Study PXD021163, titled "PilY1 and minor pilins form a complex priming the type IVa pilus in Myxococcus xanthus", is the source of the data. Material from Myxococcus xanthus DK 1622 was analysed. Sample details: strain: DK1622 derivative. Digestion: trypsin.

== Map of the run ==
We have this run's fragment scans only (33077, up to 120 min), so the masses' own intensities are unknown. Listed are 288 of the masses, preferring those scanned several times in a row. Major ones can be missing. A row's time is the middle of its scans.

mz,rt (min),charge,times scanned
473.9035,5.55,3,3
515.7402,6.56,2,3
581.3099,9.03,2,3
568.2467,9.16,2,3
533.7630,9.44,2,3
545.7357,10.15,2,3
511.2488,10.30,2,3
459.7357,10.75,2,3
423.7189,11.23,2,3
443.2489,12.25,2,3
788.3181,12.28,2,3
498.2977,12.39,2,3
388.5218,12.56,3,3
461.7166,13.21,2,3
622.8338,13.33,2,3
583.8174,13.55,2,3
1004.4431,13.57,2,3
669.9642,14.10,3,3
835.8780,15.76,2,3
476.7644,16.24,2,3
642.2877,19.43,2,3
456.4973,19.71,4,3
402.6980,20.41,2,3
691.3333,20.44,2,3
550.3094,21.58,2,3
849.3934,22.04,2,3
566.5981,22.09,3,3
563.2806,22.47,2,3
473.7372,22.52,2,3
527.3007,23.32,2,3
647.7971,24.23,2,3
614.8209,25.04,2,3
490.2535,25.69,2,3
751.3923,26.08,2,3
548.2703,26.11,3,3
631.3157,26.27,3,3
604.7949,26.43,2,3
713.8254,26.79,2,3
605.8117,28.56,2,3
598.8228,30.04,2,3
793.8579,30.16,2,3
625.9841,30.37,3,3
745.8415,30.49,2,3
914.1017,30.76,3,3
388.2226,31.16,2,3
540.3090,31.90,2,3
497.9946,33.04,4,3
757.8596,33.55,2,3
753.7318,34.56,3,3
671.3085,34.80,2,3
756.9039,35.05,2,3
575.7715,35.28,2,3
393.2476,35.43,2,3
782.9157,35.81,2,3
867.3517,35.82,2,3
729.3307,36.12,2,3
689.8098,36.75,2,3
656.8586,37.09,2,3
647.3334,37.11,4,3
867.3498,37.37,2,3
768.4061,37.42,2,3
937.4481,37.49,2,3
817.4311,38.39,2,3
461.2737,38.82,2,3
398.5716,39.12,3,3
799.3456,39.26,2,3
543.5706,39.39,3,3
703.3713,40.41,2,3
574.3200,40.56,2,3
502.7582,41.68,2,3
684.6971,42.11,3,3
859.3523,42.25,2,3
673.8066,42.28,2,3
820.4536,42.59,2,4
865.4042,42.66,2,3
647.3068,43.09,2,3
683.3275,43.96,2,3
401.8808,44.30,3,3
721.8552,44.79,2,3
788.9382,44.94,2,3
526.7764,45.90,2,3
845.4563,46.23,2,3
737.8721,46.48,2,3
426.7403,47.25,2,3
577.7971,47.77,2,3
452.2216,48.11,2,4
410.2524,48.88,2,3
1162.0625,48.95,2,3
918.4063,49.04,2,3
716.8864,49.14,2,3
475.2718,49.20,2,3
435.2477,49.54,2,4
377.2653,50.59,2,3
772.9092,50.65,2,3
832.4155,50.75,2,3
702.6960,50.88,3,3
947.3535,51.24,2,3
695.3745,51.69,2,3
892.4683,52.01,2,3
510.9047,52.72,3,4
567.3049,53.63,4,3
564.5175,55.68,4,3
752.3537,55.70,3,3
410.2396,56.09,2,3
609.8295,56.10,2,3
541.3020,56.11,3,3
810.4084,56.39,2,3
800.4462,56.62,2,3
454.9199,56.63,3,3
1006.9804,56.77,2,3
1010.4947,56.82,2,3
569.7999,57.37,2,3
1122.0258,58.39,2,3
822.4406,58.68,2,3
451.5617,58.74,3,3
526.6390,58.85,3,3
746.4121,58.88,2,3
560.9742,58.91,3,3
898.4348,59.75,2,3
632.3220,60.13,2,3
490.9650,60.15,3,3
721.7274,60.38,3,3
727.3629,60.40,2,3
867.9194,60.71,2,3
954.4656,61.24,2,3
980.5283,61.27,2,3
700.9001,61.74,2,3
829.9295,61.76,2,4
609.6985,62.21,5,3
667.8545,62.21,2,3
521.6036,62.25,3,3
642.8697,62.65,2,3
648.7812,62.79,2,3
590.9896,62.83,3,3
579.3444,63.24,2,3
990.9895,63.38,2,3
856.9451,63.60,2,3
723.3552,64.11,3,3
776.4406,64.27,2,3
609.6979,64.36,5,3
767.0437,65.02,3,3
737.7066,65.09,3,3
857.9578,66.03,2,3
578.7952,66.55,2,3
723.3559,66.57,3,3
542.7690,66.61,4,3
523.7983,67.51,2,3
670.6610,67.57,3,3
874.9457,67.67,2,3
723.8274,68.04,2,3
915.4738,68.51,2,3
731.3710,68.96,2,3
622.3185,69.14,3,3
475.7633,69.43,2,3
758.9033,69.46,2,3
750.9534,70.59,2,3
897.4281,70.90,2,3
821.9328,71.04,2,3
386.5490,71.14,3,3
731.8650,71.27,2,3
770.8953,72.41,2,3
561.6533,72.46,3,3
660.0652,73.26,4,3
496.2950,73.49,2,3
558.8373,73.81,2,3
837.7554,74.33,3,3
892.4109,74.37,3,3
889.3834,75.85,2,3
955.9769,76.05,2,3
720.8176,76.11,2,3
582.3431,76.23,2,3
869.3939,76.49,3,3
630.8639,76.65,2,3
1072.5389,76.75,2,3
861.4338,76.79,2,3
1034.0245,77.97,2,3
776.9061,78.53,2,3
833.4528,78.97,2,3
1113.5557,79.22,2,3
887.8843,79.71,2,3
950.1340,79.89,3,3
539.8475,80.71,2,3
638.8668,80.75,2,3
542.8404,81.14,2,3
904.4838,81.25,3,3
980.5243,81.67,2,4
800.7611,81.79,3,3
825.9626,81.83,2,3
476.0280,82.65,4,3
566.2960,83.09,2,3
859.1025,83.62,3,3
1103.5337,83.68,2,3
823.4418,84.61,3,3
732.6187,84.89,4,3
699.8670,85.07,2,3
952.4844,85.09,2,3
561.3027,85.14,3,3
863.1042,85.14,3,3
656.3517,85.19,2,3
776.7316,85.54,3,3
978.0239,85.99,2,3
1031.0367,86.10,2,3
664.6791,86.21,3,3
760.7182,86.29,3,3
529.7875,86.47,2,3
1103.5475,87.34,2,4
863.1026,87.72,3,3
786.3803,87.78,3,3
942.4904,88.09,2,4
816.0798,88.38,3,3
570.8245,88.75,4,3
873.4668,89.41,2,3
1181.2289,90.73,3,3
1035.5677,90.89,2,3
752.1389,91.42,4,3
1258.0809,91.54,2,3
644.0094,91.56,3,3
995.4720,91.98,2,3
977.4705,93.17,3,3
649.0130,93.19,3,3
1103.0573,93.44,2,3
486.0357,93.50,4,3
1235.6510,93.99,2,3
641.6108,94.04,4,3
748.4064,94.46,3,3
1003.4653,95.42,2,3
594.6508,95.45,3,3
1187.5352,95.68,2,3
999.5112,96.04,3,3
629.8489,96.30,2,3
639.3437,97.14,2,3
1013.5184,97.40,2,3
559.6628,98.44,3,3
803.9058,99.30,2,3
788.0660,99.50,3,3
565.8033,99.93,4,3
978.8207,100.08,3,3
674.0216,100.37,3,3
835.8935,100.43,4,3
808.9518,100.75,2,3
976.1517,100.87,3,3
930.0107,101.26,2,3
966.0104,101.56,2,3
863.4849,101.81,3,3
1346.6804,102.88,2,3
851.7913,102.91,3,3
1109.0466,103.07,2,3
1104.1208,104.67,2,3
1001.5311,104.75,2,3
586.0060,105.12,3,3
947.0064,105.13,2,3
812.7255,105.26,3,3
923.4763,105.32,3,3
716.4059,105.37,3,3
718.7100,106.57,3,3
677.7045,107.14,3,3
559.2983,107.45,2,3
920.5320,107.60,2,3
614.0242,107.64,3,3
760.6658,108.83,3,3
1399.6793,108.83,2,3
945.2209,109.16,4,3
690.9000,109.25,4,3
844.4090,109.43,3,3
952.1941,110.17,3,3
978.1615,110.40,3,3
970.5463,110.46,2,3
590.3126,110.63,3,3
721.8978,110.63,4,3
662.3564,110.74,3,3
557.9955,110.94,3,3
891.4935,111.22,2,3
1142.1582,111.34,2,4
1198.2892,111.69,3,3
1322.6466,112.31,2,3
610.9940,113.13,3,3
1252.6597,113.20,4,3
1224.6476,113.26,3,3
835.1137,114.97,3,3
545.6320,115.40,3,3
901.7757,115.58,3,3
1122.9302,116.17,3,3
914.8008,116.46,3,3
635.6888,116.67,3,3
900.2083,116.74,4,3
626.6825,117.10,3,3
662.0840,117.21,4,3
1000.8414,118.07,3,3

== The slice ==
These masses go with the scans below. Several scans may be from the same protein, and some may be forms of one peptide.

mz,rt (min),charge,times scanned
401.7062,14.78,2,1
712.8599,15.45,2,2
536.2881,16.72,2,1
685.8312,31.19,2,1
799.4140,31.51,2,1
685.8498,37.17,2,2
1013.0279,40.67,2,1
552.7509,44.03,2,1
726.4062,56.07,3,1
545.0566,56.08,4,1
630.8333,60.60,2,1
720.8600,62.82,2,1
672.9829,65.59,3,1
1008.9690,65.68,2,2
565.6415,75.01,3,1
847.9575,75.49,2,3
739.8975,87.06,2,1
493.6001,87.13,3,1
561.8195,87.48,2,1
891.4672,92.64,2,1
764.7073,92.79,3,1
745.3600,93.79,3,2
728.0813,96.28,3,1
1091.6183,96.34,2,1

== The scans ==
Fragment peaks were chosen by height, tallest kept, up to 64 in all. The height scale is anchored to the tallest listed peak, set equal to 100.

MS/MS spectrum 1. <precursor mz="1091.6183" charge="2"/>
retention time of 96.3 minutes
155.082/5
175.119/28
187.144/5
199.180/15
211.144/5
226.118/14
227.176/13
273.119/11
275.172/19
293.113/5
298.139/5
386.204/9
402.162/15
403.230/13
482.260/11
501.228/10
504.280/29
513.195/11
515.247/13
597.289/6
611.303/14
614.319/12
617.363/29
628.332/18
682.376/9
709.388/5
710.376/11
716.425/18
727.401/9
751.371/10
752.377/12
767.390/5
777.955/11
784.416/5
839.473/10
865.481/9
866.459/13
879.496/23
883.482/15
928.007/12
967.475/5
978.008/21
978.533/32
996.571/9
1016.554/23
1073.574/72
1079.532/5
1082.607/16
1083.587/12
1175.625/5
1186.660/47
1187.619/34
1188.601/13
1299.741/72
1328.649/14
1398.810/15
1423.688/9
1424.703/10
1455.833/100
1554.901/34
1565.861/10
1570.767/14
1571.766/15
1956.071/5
Fragment assignments:
ion	m/z
a2	199.180
b2	227.176
internal TGN	273.119
y3	275.172
y4-NH3	386.204
internal TGNE	402.162
y4	403.230
b5-NH3	482.260
y5	504.280
b6-NH3	611.303
y6	617.363
b6	628.332
b7-H2O	709.388
b7-NH3	710.376
y7	716.425
b7	727.401
b8-NH3	767.390
y15++	777.955
b8	784.416
b9-H2O	865.481
b9-NH3	866.459
y8	879.496
b9	883.482
y18++	928.007
y19++	978.533
b10	996.571
y9	1016.554
y10	1073.574
parent-H2O++	1082.607
y11	1186.660
y12	1299.741
y13	1398.810
y14	1455.833
y15	1554.901
b15	1565.861
y19	1956.071
Likeliest peptide: LLTGNEVGVLLGHYVLTQGAK
Confidence: 99%

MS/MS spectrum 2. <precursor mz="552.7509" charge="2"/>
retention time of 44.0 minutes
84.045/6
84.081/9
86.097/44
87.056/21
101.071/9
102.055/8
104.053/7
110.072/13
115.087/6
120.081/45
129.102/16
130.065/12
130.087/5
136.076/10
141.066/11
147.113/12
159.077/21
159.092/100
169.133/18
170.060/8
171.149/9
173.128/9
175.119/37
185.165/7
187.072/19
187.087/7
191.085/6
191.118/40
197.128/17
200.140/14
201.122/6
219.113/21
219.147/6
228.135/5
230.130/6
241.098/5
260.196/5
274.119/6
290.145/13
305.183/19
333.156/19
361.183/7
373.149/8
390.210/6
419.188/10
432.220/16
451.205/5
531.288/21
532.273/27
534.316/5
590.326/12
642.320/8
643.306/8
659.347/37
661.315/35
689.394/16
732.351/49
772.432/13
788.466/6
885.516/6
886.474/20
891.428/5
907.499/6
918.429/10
Fragment assignments:
ion	m/z
immonium E-H2O	84.045
immonium L/I	86.097
immonium E	102.055
a2	159.077
immonium W	159.092
y1	175.119
b2	187.072
y2	290.145
b3	373.149
y3	419.188
y7-NH3++	451.205
y4	532.273
y5-H2O	643.306
y5	661.315
y6	732.351
y7	918.429
Likeliest peptide: ADWAELEDR
Confidence: 99%

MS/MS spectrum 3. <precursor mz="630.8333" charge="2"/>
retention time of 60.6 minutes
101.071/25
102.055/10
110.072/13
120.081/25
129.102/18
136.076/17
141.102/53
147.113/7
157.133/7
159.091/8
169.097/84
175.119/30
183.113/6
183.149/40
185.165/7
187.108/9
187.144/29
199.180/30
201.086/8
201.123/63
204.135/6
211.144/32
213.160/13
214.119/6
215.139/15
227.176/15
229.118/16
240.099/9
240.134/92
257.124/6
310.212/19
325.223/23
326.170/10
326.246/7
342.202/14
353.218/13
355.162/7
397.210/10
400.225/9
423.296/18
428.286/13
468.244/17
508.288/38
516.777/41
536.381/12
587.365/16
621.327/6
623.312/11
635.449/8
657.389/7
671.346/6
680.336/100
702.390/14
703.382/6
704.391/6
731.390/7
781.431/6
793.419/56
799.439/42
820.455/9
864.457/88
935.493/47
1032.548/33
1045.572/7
Fragment assignments:
ion	m/z
immonium Y	136.076
internal PA-CO	141.102
internal PA	169.097
y1	175.119
internal LP-CO	183.149
a2	201.123
internal LP	211.144
b2	229.118
internal PAA	240.134
b3	326.170
internal LPAA	353.218
b4	397.210
b5	468.244
y4	508.288
y10++	516.777
y5	623.312
y6	680.336
y7	793.419
y8	864.457
y9	935.493
y10	1032.548
Likeliest peptide: DLPAAIGDAYVR
Confidence: 99%

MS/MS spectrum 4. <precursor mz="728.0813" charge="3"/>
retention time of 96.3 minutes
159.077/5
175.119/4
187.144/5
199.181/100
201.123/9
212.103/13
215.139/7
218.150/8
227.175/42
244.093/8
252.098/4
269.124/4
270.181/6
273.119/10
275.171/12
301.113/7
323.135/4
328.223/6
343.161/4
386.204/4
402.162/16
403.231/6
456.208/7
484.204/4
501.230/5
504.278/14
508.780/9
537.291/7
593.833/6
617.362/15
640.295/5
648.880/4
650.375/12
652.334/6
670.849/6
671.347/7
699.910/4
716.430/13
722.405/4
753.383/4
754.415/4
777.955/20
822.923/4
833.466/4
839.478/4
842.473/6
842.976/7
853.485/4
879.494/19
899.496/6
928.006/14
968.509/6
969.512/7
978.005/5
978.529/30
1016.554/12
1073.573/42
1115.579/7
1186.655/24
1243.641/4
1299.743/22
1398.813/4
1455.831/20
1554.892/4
Same neutral mass as scan 1, in a different charge state and at about the same time. Shared peaks include that scan's y11, y12, y13, y14, y15, y15++, y18++ and y19++.
Fragment assignments:
ion	m/z
internal TG	159.077
internal LT-CO	187.144
a2	199.181
y2-NH3	201.123
internal LT	215.139
y2	218.150
b2	227.175
internal NE	244.093
internal GVL	270.181
internal TGN	273.119
y3	275.171
internal GNE	301.113
b3	328.223
internal NEV	343.161
y4-NH3	386.204
internal TGNE	402.162
y4	403.231
y5	504.278
y9++	508.780
y10++	537.291
y11++	593.833
y6	617.362
y12++	650.375
y13++	699.910
y7	716.430
parent-NH3+++	722.405
y15++	777.955
y16-H2O++	833.466
y16++	842.473
y16++ isotope	842.976
y8	879.494
y17++	899.496
y18++	928.006
y19++	978.529
y9	1016.554
y10	1073.573
y11	1186.655
y12	1299.743
y13	1398.813
y14	1455.831
y15	1554.892
Likeliest peptide: LLTGNEVGVLLGHYVLTQGAK
Confidence: 99%
Likely also present: NPGAFDVEFFLAK [z=2] - b2 212.103, b3 269.124, y6 754.415, y7 853.485, y8 968.509, y9 1115.579, y11 1243.641

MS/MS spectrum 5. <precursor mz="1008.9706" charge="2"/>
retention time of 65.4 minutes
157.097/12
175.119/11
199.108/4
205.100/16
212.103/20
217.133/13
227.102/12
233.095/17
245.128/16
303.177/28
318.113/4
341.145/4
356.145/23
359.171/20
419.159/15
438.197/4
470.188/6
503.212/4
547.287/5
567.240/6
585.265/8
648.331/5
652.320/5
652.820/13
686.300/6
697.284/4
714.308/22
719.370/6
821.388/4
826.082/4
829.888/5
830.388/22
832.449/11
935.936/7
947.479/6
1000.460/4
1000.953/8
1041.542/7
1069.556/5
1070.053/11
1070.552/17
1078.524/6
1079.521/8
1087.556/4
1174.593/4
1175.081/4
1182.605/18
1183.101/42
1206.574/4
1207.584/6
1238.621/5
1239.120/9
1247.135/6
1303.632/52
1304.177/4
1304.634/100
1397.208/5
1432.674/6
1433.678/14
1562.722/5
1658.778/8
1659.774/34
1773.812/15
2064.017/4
Fragment assignments:
ion	m/z
y1	175.119
a2	217.133
b2	245.128
internal AMD	318.113
internal NPE	341.145
internal PEE	356.145
b3	359.171
internal PNPE	438.197
internal NPEE	470.188
y5	547.287
internal PNPEE	567.240
b5	585.265
y6	648.331
y13++	652.320
b6-NH3	697.284
b6	714.308
y7	719.370
y16++	829.888
y8	832.449
y9	947.479
parent-NH3++	1000.460
y10	1078.524
y10 isotope	1079.521
y12	1206.574
y13	1303.632
y14	1432.674
y16	1658.778
Likeliest peptide: FPNPEEPGAMDLATATAER
Confidence: 99%

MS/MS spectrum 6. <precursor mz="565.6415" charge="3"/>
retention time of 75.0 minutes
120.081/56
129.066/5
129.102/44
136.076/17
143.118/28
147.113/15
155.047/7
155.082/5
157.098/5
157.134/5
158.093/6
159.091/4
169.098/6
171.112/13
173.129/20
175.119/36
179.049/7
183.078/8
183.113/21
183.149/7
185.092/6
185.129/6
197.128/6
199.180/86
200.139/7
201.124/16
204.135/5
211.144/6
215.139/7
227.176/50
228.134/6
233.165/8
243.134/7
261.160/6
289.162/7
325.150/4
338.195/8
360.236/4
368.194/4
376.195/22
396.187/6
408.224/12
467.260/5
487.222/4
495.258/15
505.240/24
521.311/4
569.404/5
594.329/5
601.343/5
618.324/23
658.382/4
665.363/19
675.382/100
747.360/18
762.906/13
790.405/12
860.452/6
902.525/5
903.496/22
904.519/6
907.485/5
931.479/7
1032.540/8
Fragment assignments:
ion	m/z
a2	143.118
y1-NH3	158.093
b2	171.112
y1	175.119
y3	289.162
y4	376.195
internal PPSN	396.187
y5-H2O	487.222
internal PPSNV	495.258
y5	505.240
internal PPSNVV	594.329
y6	618.324
b7	665.363
y7	747.360
y15++	762.906
y8	860.452
y9	931.479
Likeliest peptide: GLPPSNVVALELESGGR
Confidence: 99%

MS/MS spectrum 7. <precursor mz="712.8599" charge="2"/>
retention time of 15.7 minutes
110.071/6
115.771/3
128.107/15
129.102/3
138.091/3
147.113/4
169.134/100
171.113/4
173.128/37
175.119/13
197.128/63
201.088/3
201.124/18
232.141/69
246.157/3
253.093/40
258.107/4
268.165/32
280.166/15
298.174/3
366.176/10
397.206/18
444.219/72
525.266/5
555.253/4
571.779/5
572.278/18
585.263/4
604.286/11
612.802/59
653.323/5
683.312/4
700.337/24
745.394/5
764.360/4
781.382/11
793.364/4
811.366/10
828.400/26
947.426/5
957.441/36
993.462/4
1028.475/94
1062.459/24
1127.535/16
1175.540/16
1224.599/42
Fragment assignments:
ion	m/z
internal PV-CO	169.134
internal VA	171.113
a2	173.128
y1	175.119
internal PV	197.128
internal AE	201.088
b2	201.124
y2	232.141
internal EQ	258.107
internal PVA	268.165
b3-H2O	280.166
b3	298.174
internal PVAE	397.206
y4	444.219
internal PVAEQ	525.266
y5-NH3	555.253
y5	572.278
y11-NH3++	604.286
y11++	612.802
internal PVAEQQ	653.323
y6-NH3	683.312
y6	700.337
y7-NH3	811.366
y7	828.400
y8	957.441
y9	1028.475
y10	1127.535
y11	1224.599
Likeliest peptide: VTPVAEQQQPDGR
Confidence: 99%

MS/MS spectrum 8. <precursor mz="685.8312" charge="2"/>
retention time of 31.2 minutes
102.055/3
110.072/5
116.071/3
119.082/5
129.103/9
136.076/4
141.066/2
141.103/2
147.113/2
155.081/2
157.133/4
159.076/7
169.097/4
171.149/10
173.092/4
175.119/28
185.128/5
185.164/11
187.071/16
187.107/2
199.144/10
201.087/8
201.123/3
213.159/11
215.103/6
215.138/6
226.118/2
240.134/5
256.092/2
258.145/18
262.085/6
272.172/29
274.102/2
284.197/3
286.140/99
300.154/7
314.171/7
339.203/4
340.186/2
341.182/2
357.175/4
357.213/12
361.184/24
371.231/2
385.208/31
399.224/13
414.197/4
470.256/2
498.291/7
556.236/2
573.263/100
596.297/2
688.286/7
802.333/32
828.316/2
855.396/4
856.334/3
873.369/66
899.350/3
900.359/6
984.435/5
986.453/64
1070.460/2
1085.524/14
Fragment assignments:
ion	m/z
internal LA-CO	157.133
a2	159.076
internal VV-CO	171.149
y1	175.119
internal LA	185.128
internal VL-CO	185.164
b2	187.071
internal DV-CO	187.107
internal VV	199.144
internal VL	213.159
internal DV	215.103
a3	258.145
internal VLA	284.197
b3	286.140
internal DVV	314.171
a4	357.213
y3	361.184
b4	385.208
internal LAND	414.197
b5	498.291
y5-NH3	556.236
y5	573.263
y6	688.286
y7	802.333
y8	873.369
y9	986.453
y10	1085.524
Likeliest peptide: ADVVLANDPDADR
Confidence: 99%

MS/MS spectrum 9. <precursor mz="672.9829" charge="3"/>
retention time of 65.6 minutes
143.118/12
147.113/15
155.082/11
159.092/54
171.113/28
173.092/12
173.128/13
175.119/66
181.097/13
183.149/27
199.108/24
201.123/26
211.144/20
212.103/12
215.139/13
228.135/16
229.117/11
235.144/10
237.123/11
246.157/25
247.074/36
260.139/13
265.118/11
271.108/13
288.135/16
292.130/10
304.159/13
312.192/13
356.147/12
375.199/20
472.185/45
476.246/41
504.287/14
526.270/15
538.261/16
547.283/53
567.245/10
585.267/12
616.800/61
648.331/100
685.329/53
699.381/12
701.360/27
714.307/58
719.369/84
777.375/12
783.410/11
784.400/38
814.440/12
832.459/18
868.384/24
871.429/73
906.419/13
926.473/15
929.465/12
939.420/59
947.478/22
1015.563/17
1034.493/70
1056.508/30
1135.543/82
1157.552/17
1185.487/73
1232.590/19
Same neutral mass as scan 5, in a different charge state and at about the same time. Recurring here: that scan's b5, b6, y1, y5, y6, y7, y8 and y9.
Fragment assignments:
ion	m/z
y1	175.119
y2	304.159
internal PEE	356.147
y3	375.199
internal PGAMD	472.185
y4	476.246
y5	547.283
internal PNPEE	567.245
b5	585.267
y6	648.331
y7-H2O	701.360
b6	714.307
y7	719.369
y8-H2O	814.440
y8	832.459
b8	868.384
y9-H2O	929.465
b9	939.420
y9	947.478
b11	1185.487
Likeliest peptide: FPNPEEPGAMDLATATAER
Confidence: 99%
Likely also present: WTGDTSGIFTMK [z=2] - y1 147.113, b2 288.135, y4 526.270, y7 783.410, y10 1056.508, y11 1157.552

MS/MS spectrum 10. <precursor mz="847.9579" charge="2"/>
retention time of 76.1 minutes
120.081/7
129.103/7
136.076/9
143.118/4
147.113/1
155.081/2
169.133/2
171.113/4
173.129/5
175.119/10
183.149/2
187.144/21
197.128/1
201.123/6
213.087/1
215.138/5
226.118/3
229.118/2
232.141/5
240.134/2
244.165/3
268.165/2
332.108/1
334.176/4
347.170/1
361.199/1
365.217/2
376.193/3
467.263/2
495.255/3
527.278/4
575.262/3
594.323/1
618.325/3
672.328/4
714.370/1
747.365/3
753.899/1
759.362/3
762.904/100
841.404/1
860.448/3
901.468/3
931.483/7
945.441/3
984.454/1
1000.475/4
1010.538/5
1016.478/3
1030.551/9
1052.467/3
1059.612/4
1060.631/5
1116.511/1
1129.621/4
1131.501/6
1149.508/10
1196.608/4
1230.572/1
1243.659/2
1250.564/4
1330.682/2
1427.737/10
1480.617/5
The same neutral mass as scan 6, in a different charge state. The peaks in common include that scan's b2, y1, y4, y6, y7, y8, y9 and y15++.
Fragment assignments:
ion	m/z
a2	143.118
b2	171.113
y1	175.119
y2	232.141
b3	268.165
b4	365.217
y4	376.193
internal PPSNV	495.255
internal PPSNVV	594.323
y6	618.325
y14++	714.370
y7	747.365
y15-H2O++	753.899
y15++	762.904
y8	860.448
y9	931.483
y10	1030.551
y11	1129.621
y12	1243.659
y13	1330.682
y14	1427.737
Likeliest peptide: GLPPSNVVALELESGGR
Confidence: 99%

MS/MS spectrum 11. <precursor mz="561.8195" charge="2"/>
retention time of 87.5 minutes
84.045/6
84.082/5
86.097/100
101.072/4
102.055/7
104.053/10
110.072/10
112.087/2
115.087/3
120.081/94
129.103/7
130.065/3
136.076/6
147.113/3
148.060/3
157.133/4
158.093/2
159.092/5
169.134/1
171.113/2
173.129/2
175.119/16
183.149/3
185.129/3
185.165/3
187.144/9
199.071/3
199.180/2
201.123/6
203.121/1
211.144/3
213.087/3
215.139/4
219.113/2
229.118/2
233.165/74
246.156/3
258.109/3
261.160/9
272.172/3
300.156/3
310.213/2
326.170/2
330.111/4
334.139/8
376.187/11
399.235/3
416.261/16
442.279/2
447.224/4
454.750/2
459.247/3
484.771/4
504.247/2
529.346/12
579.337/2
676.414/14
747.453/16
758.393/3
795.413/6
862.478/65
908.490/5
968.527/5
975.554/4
Fragment assignments:
ion	m/z
immonium L/I	86.097
immonium R-NH3	112.087
immonium F	120.081
internal LA-CO	157.133
y1-NH3	158.093
internal LG	171.113
y1	175.119
internal LA	185.129
internal ID-CO	201.123
internal AF	219.113
internal ID	229.118
a2	233.165
y2	246.156
b2	261.160
internal IDA	300.156
internal DAF	334.139
b3	376.187
y4-NH3	399.235
y4	416.261
b4	447.224
y5	529.346
y6	676.414
y7	747.453
y8	862.478
y9	975.554
Likeliest peptide: FIDAFLGLAR
Confidence: 99%

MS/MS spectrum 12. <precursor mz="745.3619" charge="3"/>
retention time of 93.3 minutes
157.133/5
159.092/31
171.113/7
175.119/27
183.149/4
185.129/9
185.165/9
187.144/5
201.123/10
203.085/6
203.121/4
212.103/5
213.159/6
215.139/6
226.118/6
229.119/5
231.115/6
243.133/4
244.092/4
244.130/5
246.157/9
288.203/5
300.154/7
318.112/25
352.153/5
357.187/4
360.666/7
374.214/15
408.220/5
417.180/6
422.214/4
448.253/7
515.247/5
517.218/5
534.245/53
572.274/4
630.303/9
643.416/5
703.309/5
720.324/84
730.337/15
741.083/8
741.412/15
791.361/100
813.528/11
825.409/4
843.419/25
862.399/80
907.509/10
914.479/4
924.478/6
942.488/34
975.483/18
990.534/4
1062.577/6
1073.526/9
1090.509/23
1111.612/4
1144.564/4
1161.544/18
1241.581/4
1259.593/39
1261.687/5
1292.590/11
Fragment assignments:
ion	m/z
internal AL-CO	157.133
immonium W	159.092
y1	175.119
internal AL	185.129
internal LV-CO	185.165
internal DL-CO	201.123
internal MA	203.085
internal VM-CO	203.121
internal LV	213.159
b2-H2O	226.118
internal DL	229.119
internal VM	231.115
b2	244.130
y2	246.157
internal ADL	300.154
internal MAD	318.112
y5-NH3++	352.153
y3-NH3	357.187
y5++	360.666
y3	374.214
internal VMAD	417.180
b9++	422.214
b5	515.247
y4-NH3	517.218
y4	534.245
b13++	630.303
y5	720.324
b8	730.337
y6	791.361
b9-H2O	825.409
b9	843.419
y7	862.399
b10-H2O	924.478
b10	942.488
y8	975.483
b11	1073.526
y9	1090.509
b12	1144.564
y10	1161.544
b13-H2O	1241.581
b13	1259.593
y11	1292.590
Likeliest peptide: DKDGVGSALVMADLAAWC[+57.0215]QAR
Confidence: 99%

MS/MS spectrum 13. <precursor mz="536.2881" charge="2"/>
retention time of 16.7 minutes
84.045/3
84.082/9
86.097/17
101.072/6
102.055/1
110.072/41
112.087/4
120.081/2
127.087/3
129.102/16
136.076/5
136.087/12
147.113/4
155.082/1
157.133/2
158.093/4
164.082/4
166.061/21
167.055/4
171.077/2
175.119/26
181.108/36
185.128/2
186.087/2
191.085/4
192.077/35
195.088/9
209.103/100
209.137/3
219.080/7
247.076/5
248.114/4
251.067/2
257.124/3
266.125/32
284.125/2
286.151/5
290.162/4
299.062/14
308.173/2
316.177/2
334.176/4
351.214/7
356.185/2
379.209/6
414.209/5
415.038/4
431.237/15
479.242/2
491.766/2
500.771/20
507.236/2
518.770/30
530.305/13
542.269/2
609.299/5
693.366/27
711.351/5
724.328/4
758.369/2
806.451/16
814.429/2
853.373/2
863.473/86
Fragment assignments:
ion	m/z
immonium Q-NH3	84.045
immonium L/I	86.097
immonium Q	101.072
immonium H	110.072
immonium R-NH3	112.087
immonium Y	136.076
y1-NH3	158.093
y1	175.119
a2	181.108
internal HG	195.088
b2	209.103
b3-H2O	248.114
internal GAQ	257.124
b3	266.125
y2-NH3	286.151
internal HGL	308.173
internal GLY	334.176
a4	351.214
b4	379.209
y4-NH3	414.209
y4	431.237
y9++	500.771
y5	530.305
b5	542.269
y6	693.366
y7	806.451
y8	863.473
Likeliest peptide: AHGLYVGAQR
Confidence: 99%

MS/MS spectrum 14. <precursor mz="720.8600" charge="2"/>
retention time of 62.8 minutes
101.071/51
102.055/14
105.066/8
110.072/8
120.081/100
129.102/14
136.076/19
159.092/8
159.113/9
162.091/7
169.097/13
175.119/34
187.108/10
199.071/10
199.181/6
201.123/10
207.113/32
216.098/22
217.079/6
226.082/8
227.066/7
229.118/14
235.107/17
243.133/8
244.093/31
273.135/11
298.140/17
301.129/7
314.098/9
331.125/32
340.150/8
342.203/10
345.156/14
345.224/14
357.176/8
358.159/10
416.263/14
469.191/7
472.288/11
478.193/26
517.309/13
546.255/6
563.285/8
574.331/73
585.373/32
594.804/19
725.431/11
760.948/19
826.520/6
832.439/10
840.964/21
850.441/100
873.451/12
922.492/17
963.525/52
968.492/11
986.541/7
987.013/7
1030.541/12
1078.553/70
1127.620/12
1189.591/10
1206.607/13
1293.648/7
Fragment assignments:
ion	m/z
immonium Q	101.071
immonium E	102.055
immonium F	120.081
y1	175.119
internal DL-CO	201.123
a2	207.113
internal SQ	216.098
internal DL	229.118
b2	235.107
internal LE	243.133
internal QD	244.093
internal SQD	331.125
internal DLE-H2O	340.150
b3-H2O	345.156
y3	345.224
internal QDL	357.176
internal DLE	358.159
y4	416.263
b4	478.193
y5	517.309
y6	574.331
y11-H2O++	594.804
y8	850.441
y9	963.525
y10	1078.553
y11-NH3	1189.591
y11	1206.607
y12	1293.648
Likeliest peptide: FSQDLEFGTAGLR
Confidence: 99%

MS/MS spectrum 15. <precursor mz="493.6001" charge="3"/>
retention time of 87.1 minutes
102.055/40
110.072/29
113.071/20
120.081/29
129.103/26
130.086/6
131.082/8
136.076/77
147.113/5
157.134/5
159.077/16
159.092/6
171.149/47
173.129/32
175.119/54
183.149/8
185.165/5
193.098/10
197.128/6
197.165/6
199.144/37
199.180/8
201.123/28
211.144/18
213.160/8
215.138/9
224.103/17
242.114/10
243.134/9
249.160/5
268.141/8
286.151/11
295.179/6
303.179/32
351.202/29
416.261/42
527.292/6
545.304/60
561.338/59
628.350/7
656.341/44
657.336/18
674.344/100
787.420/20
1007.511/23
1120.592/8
Fragment assignments:
ion	m/z
immonium E	102.055
a2	131.082
immonium Y	136.076
b2	159.077
internal TV-CO	173.129
y1	175.119
internal VL-CO	185.165
internal TV	201.123
internal VL	213.160
internal LE-CO	215.138
b3-H2O	242.114
internal LE	243.134
y2-NH3	286.151
y2	303.179
y3	416.261
y4-H2O	527.292
y4	545.304
y5-H2O	656.341
y5	674.344
y6	787.420
y8	1007.511
y9	1120.592
Likeliest peptide: GTTVLGYLEEIQR
Confidence: 99%

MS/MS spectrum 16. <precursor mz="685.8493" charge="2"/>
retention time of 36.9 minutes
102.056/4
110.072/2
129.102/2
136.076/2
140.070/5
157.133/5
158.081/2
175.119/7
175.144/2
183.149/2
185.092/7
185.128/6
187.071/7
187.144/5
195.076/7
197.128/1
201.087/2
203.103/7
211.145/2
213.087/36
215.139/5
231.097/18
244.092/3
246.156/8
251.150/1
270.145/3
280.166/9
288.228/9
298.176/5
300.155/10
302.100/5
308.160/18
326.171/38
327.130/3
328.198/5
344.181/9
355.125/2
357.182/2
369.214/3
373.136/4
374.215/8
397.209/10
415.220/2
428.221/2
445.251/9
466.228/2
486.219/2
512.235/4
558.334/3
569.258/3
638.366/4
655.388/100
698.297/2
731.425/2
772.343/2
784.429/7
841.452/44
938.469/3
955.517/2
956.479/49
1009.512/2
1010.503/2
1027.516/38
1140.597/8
Fragment assignments:
ion	m/z
a1	102.056
internal LA-CO	157.133
y1	175.119
internal PL-CO	183.149
internal LA	185.128
internal AD	187.071
internal TL-CO	187.144
internal TL-H2O	197.128
a2	203.103
internal PL	211.145
b2-H2O	213.087
internal TL	215.139
b2	231.097
internal ADG	244.092
y2	246.156
internal LAD	300.155
internal DGE	302.100
b3-H2O	326.171
y6++	328.198
b3	344.181
internal ADGE	373.136
y3	374.215
b4-H2O	397.209
b4	415.220
y4-NH3	428.221
y4	445.251
b5-H2O	512.235
y5	558.334
b6-H2O	569.258
y6-NH3	638.366
y6	655.388
b7-H2O	698.297
y7	784.429
y8	841.452
y9-H2O	938.469
y9	956.479
y10-H2O	1009.512
y10	1027.516
y11	1140.597
Likeliest peptide: ETLADGEPLAQAR
Confidence: 99%

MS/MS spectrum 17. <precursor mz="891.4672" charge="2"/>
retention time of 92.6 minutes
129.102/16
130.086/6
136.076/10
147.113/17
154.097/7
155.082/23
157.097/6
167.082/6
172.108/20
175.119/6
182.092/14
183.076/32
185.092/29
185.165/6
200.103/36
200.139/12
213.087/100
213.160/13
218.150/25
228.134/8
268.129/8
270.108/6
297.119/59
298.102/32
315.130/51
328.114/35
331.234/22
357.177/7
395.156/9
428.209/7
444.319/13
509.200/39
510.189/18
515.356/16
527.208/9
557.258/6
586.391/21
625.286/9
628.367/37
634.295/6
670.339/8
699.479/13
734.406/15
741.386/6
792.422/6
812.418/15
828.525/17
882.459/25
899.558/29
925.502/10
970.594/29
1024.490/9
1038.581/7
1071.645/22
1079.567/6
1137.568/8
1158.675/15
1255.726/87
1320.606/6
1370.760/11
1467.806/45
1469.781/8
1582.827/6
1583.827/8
Fragment assignments:
ion	m/z
y1-H2O	129.102
y1-NH3	130.086
y1	147.113
internal PS-CO	157.097
internal PS-H2O	167.082
a2	172.108
b2-H2O	182.092
b2-NH3	183.076
internal PS	185.092
b2	200.103
y2-H2O	200.139
internal DP	213.087
y2	218.150
b3-H2O	297.119
b3-NH3	298.102
b3	315.130
internal DPD	328.114
y3	331.234
internal PSTA	357.177
b4-NH3	395.156
y4	444.319
b5-H2O	509.200
b5-NH3	510.189
y5	515.356
b5	527.208
internal PSTAAE	557.258
y6	586.391
y13++	628.367
y7	699.479
y15++	734.406
y8	828.525
parent-H2O++	882.459
y9	899.558
y10	970.594
y11	1071.645
y12	1158.675
y13	1255.726
b14-H2O	1320.606
y14	1370.760
y15	1467.806
y16	1582.827
y16 isotope	1583.827
Likeliest peptide: QADPDPSTAAELAALLAK
Confidence: 99%

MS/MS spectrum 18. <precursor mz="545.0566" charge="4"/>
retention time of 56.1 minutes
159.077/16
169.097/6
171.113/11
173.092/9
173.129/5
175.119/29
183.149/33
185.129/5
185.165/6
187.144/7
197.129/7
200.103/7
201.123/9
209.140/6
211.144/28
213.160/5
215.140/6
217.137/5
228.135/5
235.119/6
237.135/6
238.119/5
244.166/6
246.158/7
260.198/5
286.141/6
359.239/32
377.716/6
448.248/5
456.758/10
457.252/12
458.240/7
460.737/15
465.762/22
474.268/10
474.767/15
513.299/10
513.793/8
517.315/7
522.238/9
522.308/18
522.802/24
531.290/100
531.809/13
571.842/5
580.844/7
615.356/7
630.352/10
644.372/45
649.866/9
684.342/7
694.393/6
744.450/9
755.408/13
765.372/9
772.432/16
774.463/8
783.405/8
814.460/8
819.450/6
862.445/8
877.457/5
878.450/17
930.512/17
Fragment assignments:
ion	m/z
internal SA	159.077
internal LG	171.113
internal VT-CO	173.129
y1	175.119
internal IA	185.129
internal IV-CO	185.165
internal TI-CO	187.144
internal TI-H2O	197.129
internal AQ	200.103
internal VT	201.123
internal HV-CO	209.140
internal IV	213.160
internal TI	215.140
internal PH	235.119
internal HV	237.135
y2	246.158
internal LGD	286.141
y3	359.239
y7-H2O++	377.716
y9++	465.762
y4	474.268
b9++	474.767
b10-H2O++	522.308
b10-NH3++	522.802
y5	531.290
b11-H2O++	571.842
b11++	580.844
y12++	615.356
y6	644.372
b14-H2O++	694.393
y7-NH3	755.408
y7	772.432
y9	930.512
Likeliest peptide: QGKPHVVTTIVSSAQLGDIAR
Confidence: 99%

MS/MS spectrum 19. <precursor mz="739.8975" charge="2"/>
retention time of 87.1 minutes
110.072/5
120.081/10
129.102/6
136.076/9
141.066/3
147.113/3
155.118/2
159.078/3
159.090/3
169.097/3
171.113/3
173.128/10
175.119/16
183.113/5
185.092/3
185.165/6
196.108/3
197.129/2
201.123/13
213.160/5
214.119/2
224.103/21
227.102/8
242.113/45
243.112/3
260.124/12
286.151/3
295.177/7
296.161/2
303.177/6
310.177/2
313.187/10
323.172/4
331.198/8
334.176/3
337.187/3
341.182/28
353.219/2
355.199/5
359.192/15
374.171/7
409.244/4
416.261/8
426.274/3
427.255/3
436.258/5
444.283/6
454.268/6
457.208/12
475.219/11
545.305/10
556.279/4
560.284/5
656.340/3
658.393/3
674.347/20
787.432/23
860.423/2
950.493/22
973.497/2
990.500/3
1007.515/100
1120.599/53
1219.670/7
The same neutral mass as scan 15, at another charge and at about the same time. Shared peaks include that scan's y1, y2, y3, y4, y5, y6, y8 and y9.
Fragment assignments:
ion	m/z
immonium Y	136.076
b2-H2O	141.066
b2	159.078
internal LG	171.113
internal TV-CO	173.128
y1	175.119
internal TV-H2O	183.113
internal VL-CO	185.165
internal TV	201.123
internal VL	213.160
b3-H2O	242.113
b3	260.124
y2-NH3	286.151
y2	303.177
a4	331.198
internal LGY	334.176
b4-H2O	341.182
b4	359.192
y3	416.261
b5-H2O	454.268
y4	545.305
y5-H2O	656.340
y5	674.347
y6	787.432
y7	950.493
y8	1007.515
y9	1120.599
y10	1219.670
Likeliest peptide: GTTVLGYLEEIQR
Confidence: 99%

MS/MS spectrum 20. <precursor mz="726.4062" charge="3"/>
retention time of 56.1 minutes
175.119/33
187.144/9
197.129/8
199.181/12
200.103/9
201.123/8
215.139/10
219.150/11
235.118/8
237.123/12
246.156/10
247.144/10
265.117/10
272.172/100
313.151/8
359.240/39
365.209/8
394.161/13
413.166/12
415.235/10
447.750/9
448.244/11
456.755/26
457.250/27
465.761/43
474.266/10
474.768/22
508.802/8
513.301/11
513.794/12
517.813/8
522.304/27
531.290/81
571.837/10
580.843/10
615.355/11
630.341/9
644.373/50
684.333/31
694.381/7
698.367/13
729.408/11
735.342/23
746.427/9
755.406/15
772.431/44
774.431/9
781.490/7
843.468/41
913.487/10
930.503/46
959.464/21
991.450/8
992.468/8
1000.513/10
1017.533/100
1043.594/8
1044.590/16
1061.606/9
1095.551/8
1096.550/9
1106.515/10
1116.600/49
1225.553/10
The same neutral mass as scan 18, at another charge and at about the same time. Recurring here: scan 18's y1, y2, y3, y4, y5, y6, y7 and y9.
Fragment assignments:
ion	m/z
y1	175.119
internal TI-CO	187.144
internal TI-H2O	197.129
internal AQ	200.103
internal VT	201.123
internal TI	215.139
internal PH	235.118
y2	246.156
y3	359.240
b7-NH3++	365.209
b8-H2O++	415.235
y4	474.266
b9++	474.768
b10-H2O++	522.304
y5	531.290
b11-H2O++	571.837
b11++	580.843
b6-NH3	630.341
y6	644.373
b14-H2O++	694.381
b7-NH3	729.408
b7	746.427
y7-NH3	755.406
y7	772.431
y8	843.468
y9	930.503
y10-NH3	1000.513
y10	1017.533
b10-H2O	1043.594
b10-NH3	1044.590
b10	1061.606
y11	1116.600
Likeliest peptide: QGKPHVVTTIVSSAQLGDIAR
Confidence: 99%

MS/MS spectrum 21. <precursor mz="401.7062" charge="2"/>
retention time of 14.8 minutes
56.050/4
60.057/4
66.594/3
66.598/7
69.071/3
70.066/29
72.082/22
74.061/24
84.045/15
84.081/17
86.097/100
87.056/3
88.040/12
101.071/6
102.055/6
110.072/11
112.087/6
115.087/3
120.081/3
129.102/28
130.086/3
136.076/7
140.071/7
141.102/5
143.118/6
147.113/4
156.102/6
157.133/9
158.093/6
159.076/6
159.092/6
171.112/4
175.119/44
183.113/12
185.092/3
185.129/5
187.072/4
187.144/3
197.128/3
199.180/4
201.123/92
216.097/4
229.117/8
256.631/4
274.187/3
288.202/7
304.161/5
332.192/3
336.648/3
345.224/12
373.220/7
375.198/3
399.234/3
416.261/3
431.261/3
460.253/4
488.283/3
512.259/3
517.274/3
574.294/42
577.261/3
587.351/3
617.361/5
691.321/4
Fragment assignments:
ion	m/z
immonium V	72.082
immonium L/I	86.097
a1	88.040
immonium R-NH3	112.087
internal IG-CO	143.118
y1-NH3	158.093
internal DA-CO	159.076
internal IG	171.112
y1	175.119
internal DA	187.072
a2	201.123
b2	229.117
y2	274.187
y3	345.224
y4	460.253
y5	517.274
y6	574.294
Likeliest peptide: DIGGDAVR
Confidence: 99%

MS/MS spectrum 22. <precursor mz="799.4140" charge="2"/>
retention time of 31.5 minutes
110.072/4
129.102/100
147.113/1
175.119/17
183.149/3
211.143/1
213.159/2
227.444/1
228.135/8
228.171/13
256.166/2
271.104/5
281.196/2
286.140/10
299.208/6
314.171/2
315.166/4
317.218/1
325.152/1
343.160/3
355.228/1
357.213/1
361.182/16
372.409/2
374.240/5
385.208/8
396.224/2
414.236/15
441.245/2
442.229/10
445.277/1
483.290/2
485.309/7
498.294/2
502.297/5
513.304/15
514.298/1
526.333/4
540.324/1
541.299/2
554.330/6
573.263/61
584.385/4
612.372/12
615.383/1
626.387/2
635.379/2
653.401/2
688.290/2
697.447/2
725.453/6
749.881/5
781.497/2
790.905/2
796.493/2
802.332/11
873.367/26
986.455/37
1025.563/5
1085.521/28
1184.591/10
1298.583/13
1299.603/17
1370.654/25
Against scan 8, this peptide measures about 227.17 Da heavier. Shared peaks include scan 8's y1, y3, y5, y6, y7, y8, y9 and y10. Shifted by that mass: scan 8's b2 to 414.236 (b4 here), b3 to 513.304 (b5 here), b4 to 612.372 (b6 here), b5 to 725.453 (b7 here).
Fragment assignments:
ion	m/z
y1	175.119
b2-NH3	211.143
internal VL	213.159
b2	228.171
b3-H2O	281.196
internal ADV	286.140
b3	299.208
internal DVV	314.171
internal KAD	315.166
y3	361.182
internal ADVV	385.208
b4-H2O	396.224
b4	414.236
a5	485.309
b5	513.304
y5	573.263
b6	612.372
y6	688.290
b7	725.453
y14++	749.881
parent-NH3++	790.905
b8	796.493
y7	802.332
y8	873.367
y9	986.455
b10	1025.563
y10	1085.521
y11	1184.591
y13	1370.654
Likeliest peptide: VKADVVLANDPDADR
Confidence: 99%

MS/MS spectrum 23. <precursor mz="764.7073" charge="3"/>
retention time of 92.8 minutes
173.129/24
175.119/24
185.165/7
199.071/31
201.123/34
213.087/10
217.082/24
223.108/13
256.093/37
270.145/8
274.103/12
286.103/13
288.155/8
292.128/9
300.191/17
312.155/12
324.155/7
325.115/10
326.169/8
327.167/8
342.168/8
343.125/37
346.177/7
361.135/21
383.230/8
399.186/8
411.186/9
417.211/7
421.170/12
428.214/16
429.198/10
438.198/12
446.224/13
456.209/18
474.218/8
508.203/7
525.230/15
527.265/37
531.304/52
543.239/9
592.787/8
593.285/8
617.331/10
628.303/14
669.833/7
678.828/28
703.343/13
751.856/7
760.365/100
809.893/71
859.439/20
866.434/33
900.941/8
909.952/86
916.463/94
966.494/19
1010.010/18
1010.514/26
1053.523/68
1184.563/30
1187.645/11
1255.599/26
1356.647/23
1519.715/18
Fragment assignments:
ion	m/z
internal SL-CO	173.129
y1	175.119
internal SE-H2O	199.071
internal SL	201.123
internal SE	217.082
b3-H2O	256.093
internal SLS-H2O	270.145
b3	274.103
internal SLS	288.155
internal SIV	300.191
b4-H2O	343.125
b4	361.135
a5	446.224
b5-H2O	456.209
b5	474.218
y10++	527.265
y4	531.304
b6-H2O	543.239
y11++	592.787
y11++ isotope	593.285
y12++	628.303
y13++	678.828
y15++	809.893
y8	859.439
y16++	866.434
y17-H2O++	900.941
y17++	909.952
y9	916.463
y18++	966.494
y19++	1010.010
y19++ isotope	1010.514
y10	1053.523
y11	1184.563
y12	1255.599
y13	1356.647
y14	1519.715
Likeliest peptide: GSESLSIVYTAMHGVGGDWAVR
Confidence: 99%

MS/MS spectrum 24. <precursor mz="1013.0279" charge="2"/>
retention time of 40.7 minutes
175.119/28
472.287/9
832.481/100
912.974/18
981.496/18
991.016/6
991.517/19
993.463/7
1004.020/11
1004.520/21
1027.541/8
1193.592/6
Compared with scan 7, this peptide measures about 600.34 Da heavier. The peaks in common include scan 7's y1. Shifted by that mass, divided by the ion's charge: scan 7's y2 to 832.481 (y7 here), y11++ to 912.974 (y16++ here).
Fragment assignments:
ion	m/z
y1	175.119
y4	472.287
y7	832.481
y16++	912.974
b9	981.496
parent-H2O++	1004.020
parent-NH3++	1004.520
y9-NH3	1027.541
b11	1193.592
Likeliest peptide: VTPVAEQQQPDGRFPTVR
Confidence: 90%

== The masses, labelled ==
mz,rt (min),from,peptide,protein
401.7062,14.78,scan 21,DIGGDAVR,Phosphoglucomutase/phosphomannomutase (Q1D0G8)
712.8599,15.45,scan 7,VTPVAEQQQPDGR,Phosphoglucomutase/phosphomannomutase (Q1D0G8)
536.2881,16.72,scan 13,AHGLYVGAQR,Phosphoglucomutase/phosphomannomutase (Q1D0G8)
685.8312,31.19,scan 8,ADVVLANDPDADR,Phosphoglucomutase/phosphomannomutase (Q1D0G8)
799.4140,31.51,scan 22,VKADVVLANDPDADR,Phosphoglucomutase/phosphomannomutase (Q1D0G8)
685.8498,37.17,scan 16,ETLADGEPLAQAR,Phosphoglucomutase/phosphomannomutase (Q1D0G8)
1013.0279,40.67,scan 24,VTPVAEQQQPDGRFPTVR,Phosphoglucomutase/phosphomannomutase (Q1D0G8)
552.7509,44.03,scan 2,ADWAELEDR,Phosphoglucomutase/phosphomannomutase (Q1D0G8)
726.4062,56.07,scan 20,QGKPHVVTTIVSSAQLGDIAR,Phosphoglucomutase/phosphomannomutase (Q1D0G8)
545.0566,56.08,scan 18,QGKPHVVTTIVSSAQLGDIAR,Phosphoglucomutase/phosphomannomutase (Q1D0G8)
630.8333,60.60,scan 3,DLPAAIGDAYVR,Phosphoglucomutase/phosphomannomutase (Q1D0G8)
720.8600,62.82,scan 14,FSQDLEFGTAGLR,Phosphoglucomutase/phosphomannomutase (Q1D0G8)
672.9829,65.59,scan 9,FPNPEEPGAMDLATATAER,Phosphoglucomutase/phosphomannomutase (Q1D0G8)
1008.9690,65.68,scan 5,FPNPEEPGAMDLATATAER,Phosphoglucomutase/phosphomannomutase (Q1D0G8)
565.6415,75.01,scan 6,GLPPSNVVALELESGGR,Phosphoglucomutase/phosphomannomutase (Q1D0G8)
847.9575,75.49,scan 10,GLPPSNVVALELESGGR,Phosphoglucomutase/phosphomannomutase (Q1D0G8)
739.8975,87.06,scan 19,GTTVLGYLEEIQR,Phosphoglucomutase/phosphomannomutase (Q1D0G8)
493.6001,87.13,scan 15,GTTVLGYLEEIQR,Phosphoglucomutase/phosphomannomutase (Q1D0G8)
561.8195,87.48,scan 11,FIDAFLGLAR,Phosphoglucomutase/phosphomannomutase (Q1D0G8)
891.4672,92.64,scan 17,QADPDPSTAAELAALLAK,Phosphoglucomutase/phosphomannomutase (Q1D0G8)
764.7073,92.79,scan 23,GSESLSIVYTAMHGVGGDWAVR,Phosphoglucomutase/phosphomannomutase (Q1D0G8)
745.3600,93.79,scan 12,DKDGVGSALVMADLAAWC[+57.0215]QAR,Phosphoglucomutase/phosphomannomutase (Q1D0G8)
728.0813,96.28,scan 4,LLTGNEVGVLLGHYVLTQGAK,Phosphoglucomutase/phosphomannomutase (Q1D0G8)
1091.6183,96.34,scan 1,LLTGNEVGVLLGHYVLTQGAK,Phosphoglucomutase/phosphomannomutase (Q1D0G8)

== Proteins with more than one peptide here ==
- Scans 1, 2, 3, 4, 5, 6, 7, 8, 9, 10, 11, 12, 13, 14, 15, 16, 17, 18, 19, 20, 21, 22, 23 and 24: 19 peptides of Phosphoglucomutase/phosphomannomutase (MXAN_5717, Q1D0G8). These scans cover residues 15-54, 206-217, 228-249, 259-310, 324-365, 414-457, 484-491, 502-518, 538-550 and 560-569 of its 575 residues.